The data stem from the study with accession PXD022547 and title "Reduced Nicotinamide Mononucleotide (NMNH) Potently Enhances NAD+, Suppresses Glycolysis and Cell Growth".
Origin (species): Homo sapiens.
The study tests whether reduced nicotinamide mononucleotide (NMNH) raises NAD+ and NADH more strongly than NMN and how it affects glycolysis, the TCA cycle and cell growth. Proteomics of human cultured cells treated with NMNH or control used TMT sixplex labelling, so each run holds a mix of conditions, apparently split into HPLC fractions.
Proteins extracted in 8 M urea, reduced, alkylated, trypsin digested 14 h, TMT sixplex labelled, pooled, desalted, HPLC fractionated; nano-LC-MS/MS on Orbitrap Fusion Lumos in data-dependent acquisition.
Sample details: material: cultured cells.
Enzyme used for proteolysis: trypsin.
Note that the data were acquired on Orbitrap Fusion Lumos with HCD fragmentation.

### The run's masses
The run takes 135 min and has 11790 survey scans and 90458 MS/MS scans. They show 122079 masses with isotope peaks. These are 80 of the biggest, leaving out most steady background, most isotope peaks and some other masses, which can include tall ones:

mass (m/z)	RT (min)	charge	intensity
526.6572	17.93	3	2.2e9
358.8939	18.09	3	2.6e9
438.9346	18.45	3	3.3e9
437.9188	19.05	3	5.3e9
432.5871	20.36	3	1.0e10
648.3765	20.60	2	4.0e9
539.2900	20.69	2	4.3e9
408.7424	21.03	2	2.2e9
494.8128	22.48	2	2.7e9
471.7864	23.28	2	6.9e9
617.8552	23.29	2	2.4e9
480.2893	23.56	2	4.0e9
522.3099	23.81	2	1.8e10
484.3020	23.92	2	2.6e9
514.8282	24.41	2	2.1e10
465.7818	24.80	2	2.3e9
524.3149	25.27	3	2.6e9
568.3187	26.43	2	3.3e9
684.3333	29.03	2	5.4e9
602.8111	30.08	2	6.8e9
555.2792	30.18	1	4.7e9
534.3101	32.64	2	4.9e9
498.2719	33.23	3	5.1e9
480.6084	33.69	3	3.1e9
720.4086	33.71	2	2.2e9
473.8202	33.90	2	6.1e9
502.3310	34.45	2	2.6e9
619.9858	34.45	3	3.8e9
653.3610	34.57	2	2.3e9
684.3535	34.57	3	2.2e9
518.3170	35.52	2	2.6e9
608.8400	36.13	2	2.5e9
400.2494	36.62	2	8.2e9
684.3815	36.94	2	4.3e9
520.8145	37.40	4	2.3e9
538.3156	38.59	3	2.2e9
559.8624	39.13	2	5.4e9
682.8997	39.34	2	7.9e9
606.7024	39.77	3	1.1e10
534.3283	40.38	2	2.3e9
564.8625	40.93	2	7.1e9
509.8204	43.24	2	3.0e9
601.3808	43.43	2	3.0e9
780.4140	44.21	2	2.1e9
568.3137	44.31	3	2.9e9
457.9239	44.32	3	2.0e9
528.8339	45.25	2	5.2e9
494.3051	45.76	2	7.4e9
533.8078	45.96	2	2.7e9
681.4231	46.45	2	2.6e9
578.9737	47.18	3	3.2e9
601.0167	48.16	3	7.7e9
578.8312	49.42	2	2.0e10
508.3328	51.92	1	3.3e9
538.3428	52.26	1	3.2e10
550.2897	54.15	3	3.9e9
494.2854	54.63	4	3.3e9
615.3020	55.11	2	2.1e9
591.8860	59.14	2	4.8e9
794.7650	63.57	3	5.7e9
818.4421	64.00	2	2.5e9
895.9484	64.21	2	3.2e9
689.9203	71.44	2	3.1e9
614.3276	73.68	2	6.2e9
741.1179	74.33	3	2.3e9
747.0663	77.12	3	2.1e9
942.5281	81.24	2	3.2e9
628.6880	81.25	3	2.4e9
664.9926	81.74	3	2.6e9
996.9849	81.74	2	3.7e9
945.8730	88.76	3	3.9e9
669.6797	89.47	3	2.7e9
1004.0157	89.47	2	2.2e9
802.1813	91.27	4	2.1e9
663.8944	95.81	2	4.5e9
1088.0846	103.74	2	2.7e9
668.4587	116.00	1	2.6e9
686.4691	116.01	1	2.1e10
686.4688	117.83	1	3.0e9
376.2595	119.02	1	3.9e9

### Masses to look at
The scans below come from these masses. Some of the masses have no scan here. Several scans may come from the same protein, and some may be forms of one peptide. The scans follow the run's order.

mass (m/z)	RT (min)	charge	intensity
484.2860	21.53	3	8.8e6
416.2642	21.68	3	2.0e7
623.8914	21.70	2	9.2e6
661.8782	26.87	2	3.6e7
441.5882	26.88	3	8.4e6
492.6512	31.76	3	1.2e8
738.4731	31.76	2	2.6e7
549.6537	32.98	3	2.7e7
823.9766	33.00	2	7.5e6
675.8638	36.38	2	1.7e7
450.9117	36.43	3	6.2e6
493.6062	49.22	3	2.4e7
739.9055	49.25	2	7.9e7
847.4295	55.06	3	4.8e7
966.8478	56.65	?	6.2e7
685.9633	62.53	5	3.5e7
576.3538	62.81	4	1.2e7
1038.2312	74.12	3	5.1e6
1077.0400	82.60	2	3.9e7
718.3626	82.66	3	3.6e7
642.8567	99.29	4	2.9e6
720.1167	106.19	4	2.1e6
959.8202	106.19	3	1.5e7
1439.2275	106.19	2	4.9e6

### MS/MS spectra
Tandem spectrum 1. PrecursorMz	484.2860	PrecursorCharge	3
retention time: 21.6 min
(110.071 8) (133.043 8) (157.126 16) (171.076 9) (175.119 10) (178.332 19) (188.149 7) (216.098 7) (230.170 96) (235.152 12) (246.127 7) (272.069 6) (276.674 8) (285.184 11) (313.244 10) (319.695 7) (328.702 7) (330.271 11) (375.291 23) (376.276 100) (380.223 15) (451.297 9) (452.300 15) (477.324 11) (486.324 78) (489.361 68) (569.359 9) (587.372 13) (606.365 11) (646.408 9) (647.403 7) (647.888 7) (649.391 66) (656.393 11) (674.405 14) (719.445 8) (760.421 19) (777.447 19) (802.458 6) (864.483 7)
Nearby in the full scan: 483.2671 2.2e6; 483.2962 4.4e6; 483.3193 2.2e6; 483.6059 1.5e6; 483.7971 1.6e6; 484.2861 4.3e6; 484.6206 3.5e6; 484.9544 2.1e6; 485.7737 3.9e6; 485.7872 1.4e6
What each peak is: Imm-C(cam) at 133.043, SQ internal at 216.098, tag ion at 230.170, b2-NH3++ at 235.152, b3-H2O++ at 285.184, b4-H2O++ at 328.702, a1 at 330.271, y1 at 376.276, b2 at 486.324, y2 at 489.361, b3-H2O at 569.359, b3 at 587.372, a4 at 646.408, y3 at 649.391, b4-H2O at 656.393, b4 at 674.405, y4-NH3 at 760.421, y4 at 777.447, b5 at 802.458, y5 at 864.483
Possible sequences: {"K[TMT6plex]QTSQC[Carbamidomethyl]LK[TMT6plex]": "90%"}

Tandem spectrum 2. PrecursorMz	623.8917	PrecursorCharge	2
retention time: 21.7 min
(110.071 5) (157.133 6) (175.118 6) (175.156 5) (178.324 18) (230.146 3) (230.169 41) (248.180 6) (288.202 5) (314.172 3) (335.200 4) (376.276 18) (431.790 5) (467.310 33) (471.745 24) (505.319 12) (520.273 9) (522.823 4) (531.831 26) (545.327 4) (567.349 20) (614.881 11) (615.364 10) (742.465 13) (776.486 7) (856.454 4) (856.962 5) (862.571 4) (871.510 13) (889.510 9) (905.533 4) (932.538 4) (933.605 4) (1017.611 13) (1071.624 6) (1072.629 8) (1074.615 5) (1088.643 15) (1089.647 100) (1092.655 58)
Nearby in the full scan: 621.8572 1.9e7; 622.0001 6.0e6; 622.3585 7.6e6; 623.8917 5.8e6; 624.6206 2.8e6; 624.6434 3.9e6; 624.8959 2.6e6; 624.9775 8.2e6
What each peak is: a2 at 157.133, tag ion at 230.169, b3 at 314.172, y1 at 376.276, y4++ at 467.310, y2 at 505.319, y5-H2O++ at 522.823, y5++ at 531.831, y6++ at 567.349, parent-H2O++ at 614.881, b5 at 742.465, y3 at 862.571, b6 at 871.510, y4 at 933.605
Possible sequences: {"LAEAK[TMT6plex]EK[TMT6plex]": "98%"}

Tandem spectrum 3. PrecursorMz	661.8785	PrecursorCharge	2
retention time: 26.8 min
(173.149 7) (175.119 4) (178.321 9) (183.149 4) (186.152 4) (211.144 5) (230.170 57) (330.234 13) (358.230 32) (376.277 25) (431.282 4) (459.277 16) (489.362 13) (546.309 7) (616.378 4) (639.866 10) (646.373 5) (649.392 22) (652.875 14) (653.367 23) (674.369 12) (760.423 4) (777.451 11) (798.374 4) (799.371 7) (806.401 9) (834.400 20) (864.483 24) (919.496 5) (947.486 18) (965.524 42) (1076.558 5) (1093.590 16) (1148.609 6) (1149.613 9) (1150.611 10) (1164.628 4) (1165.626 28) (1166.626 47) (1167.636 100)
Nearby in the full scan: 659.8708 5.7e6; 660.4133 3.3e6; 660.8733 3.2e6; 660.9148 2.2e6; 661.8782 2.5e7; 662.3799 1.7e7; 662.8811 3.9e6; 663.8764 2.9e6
Relative to scan 1, the neutral mass is about 128.09 Da lighter. The peaks in common include scan 1's y1, y2, y3, y4 and y5. Shifted by that mass: scan 1's b2 to 358.230 (b1 here), b3 to 459.277 (b2 here), b4 to 546.309 (b3 here), b5 to 674.369 (b4 here).
What each peak is: tag ion at 230.170, a1 at 330.234, b1 at 358.230, y1 at 376.277, a2 at 431.282, b2 at 459.277, y2 at 489.362, b3 at 546.309, a4 at 646.373, y3 at 649.392, parent-H2O++ at 652.875, parent-NH3++ at 653.367, b4 at 674.369, y4-NH3 at 760.423, y4 at 777.451, a5 at 806.401, b5 at 834.400, y5 at 864.483, b6 at 947.486, y6 at 965.524
Possible sequences: {"[TMT6plex]-QTSQC[Carbamidomethyl]LK[TMT6plex]": "99%"}

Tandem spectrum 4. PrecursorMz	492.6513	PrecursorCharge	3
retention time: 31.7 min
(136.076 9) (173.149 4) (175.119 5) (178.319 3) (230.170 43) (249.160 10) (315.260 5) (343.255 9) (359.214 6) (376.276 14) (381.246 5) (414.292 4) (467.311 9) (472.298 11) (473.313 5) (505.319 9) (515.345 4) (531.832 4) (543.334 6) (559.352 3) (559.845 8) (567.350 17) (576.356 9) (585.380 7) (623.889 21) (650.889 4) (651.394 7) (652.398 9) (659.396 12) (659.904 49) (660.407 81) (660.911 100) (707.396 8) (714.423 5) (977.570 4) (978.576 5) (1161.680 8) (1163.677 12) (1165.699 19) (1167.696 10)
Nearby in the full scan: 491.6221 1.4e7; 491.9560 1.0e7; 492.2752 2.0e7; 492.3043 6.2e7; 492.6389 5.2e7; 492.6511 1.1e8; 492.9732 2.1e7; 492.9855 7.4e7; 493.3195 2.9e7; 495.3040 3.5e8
Against scan 2, the neutral mass is about 229.16 Da heavier. The peaks in common include that scan's y1, y2, y4++, y5++ and y6++. Shifted by that mass: that scan's b3 to 543.334.
What each peak is: tag ion at 230.170, a1 at 315.260, b1 at 343.255, y1 at 376.276, b2 at 414.292, y4++ at 467.311, y2 at 505.319, a3 at 515.345, y5++ at 531.832, b3 at 543.334, y6++ at 567.350
Possible sequences: {"[TMT6plex]-LAEAK[TMT6plex]EK[TMT6plex]": "85%"}

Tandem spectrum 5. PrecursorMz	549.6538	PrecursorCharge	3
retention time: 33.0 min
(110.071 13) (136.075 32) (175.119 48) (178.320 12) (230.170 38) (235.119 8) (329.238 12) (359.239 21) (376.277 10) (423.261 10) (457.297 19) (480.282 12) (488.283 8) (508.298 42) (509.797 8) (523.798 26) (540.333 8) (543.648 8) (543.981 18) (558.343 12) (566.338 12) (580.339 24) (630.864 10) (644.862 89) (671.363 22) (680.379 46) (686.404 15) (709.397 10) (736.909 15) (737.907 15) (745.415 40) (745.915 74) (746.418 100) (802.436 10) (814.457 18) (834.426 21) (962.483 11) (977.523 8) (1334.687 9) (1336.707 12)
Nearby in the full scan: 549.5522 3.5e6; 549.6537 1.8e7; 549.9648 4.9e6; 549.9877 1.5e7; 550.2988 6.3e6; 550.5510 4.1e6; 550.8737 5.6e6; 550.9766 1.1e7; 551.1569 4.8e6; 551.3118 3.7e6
What each peak is: y1 at 175.119, tag ion at 230.170, y3 at 359.239, b3++ at 423.261, b4++ at 480.282, y4 at 488.283, b5++ at 523.798, parent-H2O+++ at 543.648, parent-NH3+++ at 543.981, b6++ at 580.339, b7++ at 644.862, b8++ at 680.379, y7 at 802.436
Possible sequences: {"[TMT6plex]-EK[TMT6plex]ENSLEAIR": "99%"}

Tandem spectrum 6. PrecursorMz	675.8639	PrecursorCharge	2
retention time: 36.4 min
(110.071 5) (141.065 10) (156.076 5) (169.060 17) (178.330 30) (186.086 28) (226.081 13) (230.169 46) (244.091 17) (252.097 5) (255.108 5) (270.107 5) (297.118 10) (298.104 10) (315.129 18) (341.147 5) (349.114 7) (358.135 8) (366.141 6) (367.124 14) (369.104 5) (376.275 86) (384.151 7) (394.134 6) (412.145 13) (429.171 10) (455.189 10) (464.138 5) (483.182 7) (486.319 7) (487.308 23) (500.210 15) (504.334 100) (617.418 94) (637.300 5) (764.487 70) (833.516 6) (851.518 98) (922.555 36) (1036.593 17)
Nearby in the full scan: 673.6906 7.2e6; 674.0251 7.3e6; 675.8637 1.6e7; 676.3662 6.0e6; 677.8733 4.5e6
What each peak is: b2-NH3 at 169.060, b2 at 186.086, NE-H2O internal at 226.081, tag ion at 230.169, NE internal at 244.091, b3-H2O at 297.118, b3-NH3 at 298.104, b3 at 315.129, NEN internal at 358.135, y1 at 376.275, b4-NH3 at 412.145, b4 at 429.171, b5-NH3 at 483.182, y2-H2O at 486.319, y2-NH3 at 487.308, b5 at 500.210, y2 at 504.334, y3 at 617.418, y4 at 764.487, y5 at 851.518, y6 at 922.555, y7 at 1036.593
Possible sequences: {"ANENASFLQK[TMT6plex]": "99%"}

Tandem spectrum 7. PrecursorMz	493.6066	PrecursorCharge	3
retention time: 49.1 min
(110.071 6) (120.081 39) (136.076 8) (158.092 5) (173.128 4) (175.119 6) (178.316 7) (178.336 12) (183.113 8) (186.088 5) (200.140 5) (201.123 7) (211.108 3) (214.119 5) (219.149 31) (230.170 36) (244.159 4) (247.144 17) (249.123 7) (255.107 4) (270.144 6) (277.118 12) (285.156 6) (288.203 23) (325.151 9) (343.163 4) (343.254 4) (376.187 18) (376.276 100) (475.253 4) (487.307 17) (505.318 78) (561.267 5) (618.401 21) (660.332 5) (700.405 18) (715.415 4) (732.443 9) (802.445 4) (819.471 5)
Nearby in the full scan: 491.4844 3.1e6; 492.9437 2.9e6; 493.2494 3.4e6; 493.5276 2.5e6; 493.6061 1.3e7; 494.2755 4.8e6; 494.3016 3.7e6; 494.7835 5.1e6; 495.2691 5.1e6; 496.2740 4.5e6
What each peak is: Imm-F at 120.081, NA-CO internal at 158.092, NA internal at 186.088, VN internal at 214.119, a2 at 219.149, tag ion at 230.170, y2-H2O++ at 244.159, b2 at 247.144, FE-CO internal at 249.123, FE internal at 277.118, VNA internal at 285.156, EVN-H2O internal at 325.151, EVN internal at 343.163, b3 at 376.187, y1 at 376.276, b4 at 475.253, y2-H2O at 487.307, y2 at 505.318, y3 at 618.401, b6 at 660.332, y4-NH3 at 715.415, y4 at 732.443, y5-NH3 at 802.445, y5 at 819.471
Possible sequences: {"VFEVNASNLEK[TMT6plex]": "99%"}

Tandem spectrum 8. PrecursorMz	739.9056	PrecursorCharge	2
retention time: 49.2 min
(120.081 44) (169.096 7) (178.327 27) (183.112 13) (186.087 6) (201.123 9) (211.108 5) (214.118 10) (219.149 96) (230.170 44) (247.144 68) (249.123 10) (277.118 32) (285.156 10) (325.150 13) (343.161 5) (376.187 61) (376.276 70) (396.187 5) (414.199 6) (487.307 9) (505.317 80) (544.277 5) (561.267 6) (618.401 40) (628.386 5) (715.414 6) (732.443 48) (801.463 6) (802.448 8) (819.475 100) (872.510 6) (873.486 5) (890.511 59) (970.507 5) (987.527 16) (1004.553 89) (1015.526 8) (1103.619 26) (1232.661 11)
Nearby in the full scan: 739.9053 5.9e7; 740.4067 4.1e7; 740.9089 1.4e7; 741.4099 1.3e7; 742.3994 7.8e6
The same neutral mass as scan 7, at another charge and at about the same time. The peaks in common include that scan's b2, b3, y1, y2, y3, y4 and y5.
What each peak is: Imm-F at 120.081, NA internal at 186.087, VN internal at 214.118, a2 at 219.149, tag ion at 230.170, b2 at 247.144, FE-CO internal at 249.123, FE internal at 277.118, VNA internal at 285.156, EVN-H2O internal at 325.150, EVN internal at 343.161, b3 at 376.187, y1 at 376.276, EVNA internal at 414.199, y2-H2O at 487.307, y2 at 505.317, y3 at 618.401, y4-NH3 at 715.414, y4 at 732.443, y5-H2O at 801.463, y5-NH3 at 802.448, y5 at 819.475, y6-H2O at 872.510, y6-NH3 at 873.486, y6 at 890.511, y7-NH3 at 987.527, y7 at 1004.553, y8 at 1103.619, y9 at 1232.661
Possible sequences: {"VFEVNASNLEK[TMT6plex]": "99%"}

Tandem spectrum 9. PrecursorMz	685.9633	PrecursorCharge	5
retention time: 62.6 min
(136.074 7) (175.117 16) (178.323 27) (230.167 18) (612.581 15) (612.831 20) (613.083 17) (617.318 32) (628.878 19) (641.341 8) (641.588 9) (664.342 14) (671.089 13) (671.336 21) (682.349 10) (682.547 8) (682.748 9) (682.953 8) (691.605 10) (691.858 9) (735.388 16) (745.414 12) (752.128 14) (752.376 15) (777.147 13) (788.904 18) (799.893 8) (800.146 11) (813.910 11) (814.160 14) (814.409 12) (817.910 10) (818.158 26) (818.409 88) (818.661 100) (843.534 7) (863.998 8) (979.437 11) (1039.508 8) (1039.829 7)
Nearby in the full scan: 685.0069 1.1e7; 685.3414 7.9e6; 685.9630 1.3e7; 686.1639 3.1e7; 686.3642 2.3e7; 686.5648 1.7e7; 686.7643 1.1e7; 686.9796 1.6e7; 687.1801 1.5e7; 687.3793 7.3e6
What each peak is: y1 at 175.117, tag ion at 230.167, b12+++ at 617.318, y9++ at 628.878, b4 at 664.342, parent-H2O^5 at 682.349, parent-NH3^5 at 682.547, parent-NH3^5 13C at 682.748, parent-NH3^5 13C2 at 682.953, b5 at 735.388, y6 at 745.414, y11++ at 788.904, b7 at 979.437
Possible sequences: {"[TMT6plex]-FASEAEDK[TMT6plex]IREDC[Carbamidomethyl]C[Carbamidomethyl]PGK[TMT6plex]PLNVFR": "60%"}

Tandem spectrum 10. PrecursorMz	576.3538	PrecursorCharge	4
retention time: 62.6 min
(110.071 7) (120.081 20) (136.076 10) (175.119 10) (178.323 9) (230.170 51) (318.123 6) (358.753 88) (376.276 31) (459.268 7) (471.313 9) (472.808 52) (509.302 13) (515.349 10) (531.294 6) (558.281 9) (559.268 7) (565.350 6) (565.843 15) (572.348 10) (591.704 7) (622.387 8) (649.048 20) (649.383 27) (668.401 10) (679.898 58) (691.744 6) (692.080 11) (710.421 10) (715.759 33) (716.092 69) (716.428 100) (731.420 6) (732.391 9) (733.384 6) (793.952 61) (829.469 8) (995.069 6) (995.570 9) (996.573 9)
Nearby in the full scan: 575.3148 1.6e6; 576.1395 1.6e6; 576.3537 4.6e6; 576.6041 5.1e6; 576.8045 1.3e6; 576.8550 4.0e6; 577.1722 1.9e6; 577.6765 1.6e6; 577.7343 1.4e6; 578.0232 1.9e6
What each peak is: tag ion at 230.170, y4++ at 358.753, y1 at 376.276, y6++ at 472.808, b5++ at 509.302, y2-NH3 at 515.349, b3 at 531.294, b6++ at 565.843, b7++ at 622.387, b8++ at 679.898, b10++ at 793.952, b11++ at 829.469
Possible sequences: {"[TMT6plex]-ATEEK[TMT6plex]LLDLDALRK[TMT6plex]": "99%"}

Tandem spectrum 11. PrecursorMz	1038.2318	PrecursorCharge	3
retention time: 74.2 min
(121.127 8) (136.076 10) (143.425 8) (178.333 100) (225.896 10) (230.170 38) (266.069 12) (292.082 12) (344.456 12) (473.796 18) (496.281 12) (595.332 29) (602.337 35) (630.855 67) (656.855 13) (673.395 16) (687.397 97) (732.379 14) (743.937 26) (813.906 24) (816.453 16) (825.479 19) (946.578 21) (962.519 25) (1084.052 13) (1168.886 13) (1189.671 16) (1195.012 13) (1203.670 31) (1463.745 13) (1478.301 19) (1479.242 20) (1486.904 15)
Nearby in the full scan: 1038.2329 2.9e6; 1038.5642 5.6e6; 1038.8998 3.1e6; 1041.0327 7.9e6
What each peak is: Imm-Y at 136.076, tag ion at 230.170, b4++ at 473.796, b7++ at 595.332, y8++ at 602.337, b8++ at 630.855, b9++ at 687.397, y10++ at 732.379, b10++ at 743.937, y11++ at 813.906, b11-H2O++ at 816.453, b11++ at 825.479, b4 at 946.578, y14++ at 962.519, y17++ at 1084.052, b7 at 1189.671, y8 at 1203.670, y10 at 1463.745
Possible sequences: {"[TMT6plex]-K[TMT6plex]MIDAGDALIYMEPEK[TMT6plex]QVMSR": "90%"}

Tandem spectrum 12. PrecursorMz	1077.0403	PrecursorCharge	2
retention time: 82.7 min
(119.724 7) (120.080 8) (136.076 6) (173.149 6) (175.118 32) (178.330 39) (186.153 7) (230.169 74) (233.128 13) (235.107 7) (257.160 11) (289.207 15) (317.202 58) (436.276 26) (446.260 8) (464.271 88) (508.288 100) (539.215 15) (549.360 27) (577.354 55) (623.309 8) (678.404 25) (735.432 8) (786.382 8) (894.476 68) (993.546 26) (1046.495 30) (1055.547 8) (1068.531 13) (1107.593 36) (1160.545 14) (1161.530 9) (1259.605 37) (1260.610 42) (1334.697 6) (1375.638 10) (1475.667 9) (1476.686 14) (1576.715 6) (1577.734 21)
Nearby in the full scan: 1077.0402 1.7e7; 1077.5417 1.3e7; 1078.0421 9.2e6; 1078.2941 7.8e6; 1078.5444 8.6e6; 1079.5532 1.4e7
What each peak is: Imm-F at 120.080, Imm-Y at 136.076, y1 at 175.118, tag ion at 230.169, SF internal at 235.107, y2-NH3 at 257.160, a1 at 289.207, b1 at 317.202, a2 at 436.276, b2-H2O at 446.260, b2 at 464.271, y4 at 508.288, PYYD internal at 539.215, a3 at 549.360, b3 at 577.354, y5 at 623.309, b4 at 678.404, y6 at 786.382, b6 at 894.476, b7 at 993.546, y8 at 1046.495, parent-NH3++ at 1068.531, b8 at 1107.593, y9 at 1160.545, y10 at 1259.605, y10 13C at 1260.610, y12 at 1475.667, y13 at 1576.715
Possible sequences: {"[TMT6plex]-SFITTDVNPYYDSFVR": "99%"}

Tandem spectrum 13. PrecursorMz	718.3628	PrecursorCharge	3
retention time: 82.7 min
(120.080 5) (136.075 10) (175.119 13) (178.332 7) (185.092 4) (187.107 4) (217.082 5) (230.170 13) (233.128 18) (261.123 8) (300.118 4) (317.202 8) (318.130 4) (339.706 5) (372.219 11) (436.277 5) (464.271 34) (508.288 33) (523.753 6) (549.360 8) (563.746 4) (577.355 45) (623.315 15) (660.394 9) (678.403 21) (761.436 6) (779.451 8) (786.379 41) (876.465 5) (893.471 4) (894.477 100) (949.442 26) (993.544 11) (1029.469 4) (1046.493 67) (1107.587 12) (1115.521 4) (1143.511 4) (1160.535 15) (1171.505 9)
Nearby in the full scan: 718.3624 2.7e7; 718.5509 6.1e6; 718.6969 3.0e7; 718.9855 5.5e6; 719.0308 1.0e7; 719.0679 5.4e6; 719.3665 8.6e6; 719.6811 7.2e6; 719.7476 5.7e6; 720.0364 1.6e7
Same neutral mass as scan 12, at another charge and at about the same time. The peaks in common include that scan's b7, b8, y1, y4, y5, y6, y8 and y9.
What each peak is: Imm-F at 120.080, Imm-Y at 136.075, y1 at 175.119, TD internal at 217.082, tag ion at 230.170, PY-CO internal at 233.128, PY internal at 261.123, TTD-H2O internal at 300.118, b1 at 317.202, TTD internal at 318.130, a2 at 436.277, b2 at 464.271, y4 at 508.288, y8++ at 523.753, a3 at 549.360, b3 at 577.355, y5 at 623.315, b4-H2O at 660.394, b4 at 678.403, b5-H2O at 761.436, b5 at 779.451, y6 at 786.379, b6-H2O at 876.465, b6 at 894.477, y7 at 949.442, b7 at 993.544, y8-NH3 at 1029.469, y8 at 1046.493, b8 at 1107.587, y9-NH3 at 1143.511, y9 at 1160.535
Possible sequences: {"[TMT6plex]-SFITTDVNPYYDSFVR": "99%"}

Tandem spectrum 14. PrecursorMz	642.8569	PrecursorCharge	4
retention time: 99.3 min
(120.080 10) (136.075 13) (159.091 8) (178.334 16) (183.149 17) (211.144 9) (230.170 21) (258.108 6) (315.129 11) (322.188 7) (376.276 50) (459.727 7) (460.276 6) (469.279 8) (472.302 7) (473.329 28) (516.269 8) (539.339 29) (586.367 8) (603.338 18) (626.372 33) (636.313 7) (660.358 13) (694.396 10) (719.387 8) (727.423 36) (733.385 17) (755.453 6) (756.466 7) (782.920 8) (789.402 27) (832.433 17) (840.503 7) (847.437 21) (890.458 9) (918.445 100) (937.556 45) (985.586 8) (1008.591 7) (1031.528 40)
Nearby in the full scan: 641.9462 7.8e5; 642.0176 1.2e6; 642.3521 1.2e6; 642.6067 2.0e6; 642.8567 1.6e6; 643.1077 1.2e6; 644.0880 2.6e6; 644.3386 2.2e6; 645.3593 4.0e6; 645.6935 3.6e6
What each peak is: Imm-Y at 136.075, PL-CO internal at 183.149, PL internal at 211.144, tag ion at 230.170, y1 at 376.276, y6-H2O++ at 460.276, y6++ at 469.279, b2 at 472.302, y2 at 539.339, b3 at 603.338, y3 at 626.372, b4 at 660.358, y4 at 727.423, b5 at 789.402, y5 at 840.503, b6 at 918.445, y6 at 937.556, y7 at 1008.591, b7 at 1031.528
Possible sequences: {"[TMT6plex]-ELMGEEILGASLSAPLTSYK[TMT6plex] selected as M+1": "99%"}

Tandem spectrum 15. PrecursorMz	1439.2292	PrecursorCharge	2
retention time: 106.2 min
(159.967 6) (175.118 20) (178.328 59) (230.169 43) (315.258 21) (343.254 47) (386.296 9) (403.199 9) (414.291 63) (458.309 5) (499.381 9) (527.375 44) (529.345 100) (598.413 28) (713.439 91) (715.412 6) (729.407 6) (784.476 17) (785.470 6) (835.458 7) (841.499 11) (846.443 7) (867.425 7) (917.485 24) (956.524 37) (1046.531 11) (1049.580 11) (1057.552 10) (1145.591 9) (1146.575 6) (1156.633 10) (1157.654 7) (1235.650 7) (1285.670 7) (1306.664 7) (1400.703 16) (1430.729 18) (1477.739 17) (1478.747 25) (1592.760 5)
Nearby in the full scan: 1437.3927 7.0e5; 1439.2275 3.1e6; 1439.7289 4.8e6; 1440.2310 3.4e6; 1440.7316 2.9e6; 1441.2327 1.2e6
What each peak is: y1 at 175.118, tag ion at 230.169, a1 at 315.258, b1 at 343.254, a2 at 386.296, b2 at 414.291, y4 at 458.309, a3 at 499.381, b3 at 527.375, y5 at 529.345, b4 at 598.413, b5 at 713.439, y7 at 715.412, b6 at 784.476, b7 at 841.499, y8 at 846.443, y9 at 917.485, b8 at 956.524, y10 at 1046.531, y11 at 1145.591, b10 at 1156.633, b11 at 1285.670, b12 at 1400.703, parent-NH3++ at 1430.729, y14 at 1477.739, y14 13C at 1478.747, y15 at 1592.760
Possible sequences: {"[TMT6plex]-LALADAGDTVEDANFVEAMADAGILR": "99%"}

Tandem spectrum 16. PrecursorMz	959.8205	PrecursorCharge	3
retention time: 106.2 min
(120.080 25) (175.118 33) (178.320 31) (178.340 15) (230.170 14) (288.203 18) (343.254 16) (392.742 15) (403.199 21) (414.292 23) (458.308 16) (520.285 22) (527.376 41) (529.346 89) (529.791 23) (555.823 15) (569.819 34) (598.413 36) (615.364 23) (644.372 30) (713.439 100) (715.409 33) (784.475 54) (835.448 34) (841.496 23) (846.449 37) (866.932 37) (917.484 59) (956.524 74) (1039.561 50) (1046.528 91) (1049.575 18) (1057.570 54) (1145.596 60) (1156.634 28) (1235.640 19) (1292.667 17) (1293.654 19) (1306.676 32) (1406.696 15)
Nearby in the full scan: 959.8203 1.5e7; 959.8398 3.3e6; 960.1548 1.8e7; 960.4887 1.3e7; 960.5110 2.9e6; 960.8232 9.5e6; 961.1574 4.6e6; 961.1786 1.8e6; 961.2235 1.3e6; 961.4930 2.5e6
The same neutral mass as scan 15, in a different charge state and at about the same time. The peaks in common include that scan's y1, y4, y5, y7, y8, y9, y10 and y11.
What each peak is: Imm-F at 120.080, y1 at 175.118, tag ion at 230.170, y2 at 288.203, b1 at 343.254, b2 at 414.292, y4 at 458.308, b3 at 527.376, y5 at 529.346, b4 at 598.413, y6 at 644.372, b5 at 713.439, y7 at 715.409, b6 at 784.475, b7 at 841.496, y8 at 846.449, y9 at 917.484, b8 at 956.524, b9-H2O at 1039.561, y10 at 1046.528, b9 at 1057.570, y11 at 1145.596, b10 at 1156.634, y12 at 1292.667, y13 at 1406.696
Possible sequences: {"[TMT6plex]-LALADAGDTVEDANFVEAMADAGILR": "99%"}

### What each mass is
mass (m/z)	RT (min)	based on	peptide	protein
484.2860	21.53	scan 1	K[TMT6plex]QTSQC[Carbamidomethyl]LK[TMT6plex]	LARS1
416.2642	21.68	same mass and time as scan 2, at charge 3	LAEAK[TMT6plex]EK[TMT6plex]	LARS1 (or a close relative)
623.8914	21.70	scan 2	LAEAK[TMT6plex]EK[TMT6plex]	LARS1 (or a close relative)
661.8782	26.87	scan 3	[TMT6plex]-QTSQC[Carbamidomethyl]LK[TMT6plex]	LARS1
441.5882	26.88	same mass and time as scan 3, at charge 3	[TMT6plex]-QTSQC[Carbamidomethyl]LK[TMT6plex]	LARS1
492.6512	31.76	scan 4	[TMT6plex]-LAEAK[TMT6plex]EK[TMT6plex]	LARS1 (or a close relative)
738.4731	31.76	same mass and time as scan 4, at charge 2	[TMT6plex]-LAEAK[TMT6plex]EK[TMT6plex]	LARS1 (or a close relative)
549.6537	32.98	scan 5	[TMT6plex]-EK[TMT6plex]ENSLEAIR	CLIP1
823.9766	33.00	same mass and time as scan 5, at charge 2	[TMT6plex]-EK[TMT6plex]ENSLEAIR	CLIP1
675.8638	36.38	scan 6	ANENASFLQK[TMT6plex]	CLIP1
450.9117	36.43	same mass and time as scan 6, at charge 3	ANENASFLQK[TMT6plex]	CLIP1
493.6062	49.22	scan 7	VFEVNASNLEK[TMT6plex]	LARS1
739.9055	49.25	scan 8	VFEVNASNLEK[TMT6plex]	LARS1
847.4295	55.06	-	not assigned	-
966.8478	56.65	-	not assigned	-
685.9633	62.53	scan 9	[TMT6plex]-FASEAEDK[TMT6plex]IREDC[Carbamidomethyl]C[Carbamidomethyl]PGK[TMT6plex]PLNVFR (uncertain)	LARS1, if the peptide is right
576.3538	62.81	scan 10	[TMT6plex]-ATEEK[TMT6plex]LLDLDALRK[TMT6plex]	CLIP1
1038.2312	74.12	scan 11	[TMT6plex]-K[TMT6plex]MIDAGDALIYMEPEK[TMT6plex]QVMSR	LARS1
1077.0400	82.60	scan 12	[TMT6plex]-SFITTDVNPYYDSFVR	LARS1
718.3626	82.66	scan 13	[TMT6plex]-SFITTDVNPYYDSFVR	LARS1
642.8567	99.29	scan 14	[TMT6plex]-ELMGEEILGASLSAPLTSYK[TMT6plex] selected as M+1	LARS1
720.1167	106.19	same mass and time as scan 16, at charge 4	[TMT6plex]-LALADAGDTVEDANFVEAMADAGILR	LARS1
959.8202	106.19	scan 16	[TMT6plex]-LALADAGDTVEDANFVEAMADAGILR	LARS1
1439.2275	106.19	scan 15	[TMT6plex]-LALADAGDTVEDANFVEAMADAGILR	LARS1

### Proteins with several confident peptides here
- Scans 1, 2, 3, 4, 7, 8, 11, 12, 13, 14, 15 and 16: 8 peptides of Leucine--tRNA ligase, cytoplasmic (LARS1, Q9P2J5). These scans cover residues 29-39, 204-219, 351-370, 460-466, 497-517, 541-548 and 741-766 of its 1176 residues. 1 of the peptides could also come from a close relative. Scan 9 may belong here too.
- Scans 5, 6 and 10: 3 peptides of CAP-Gly domain-containing linker protein 1 (CLIP1, P30622). These scans cover residues 705-714, 768-781 and 968-977 of its 1438 residues.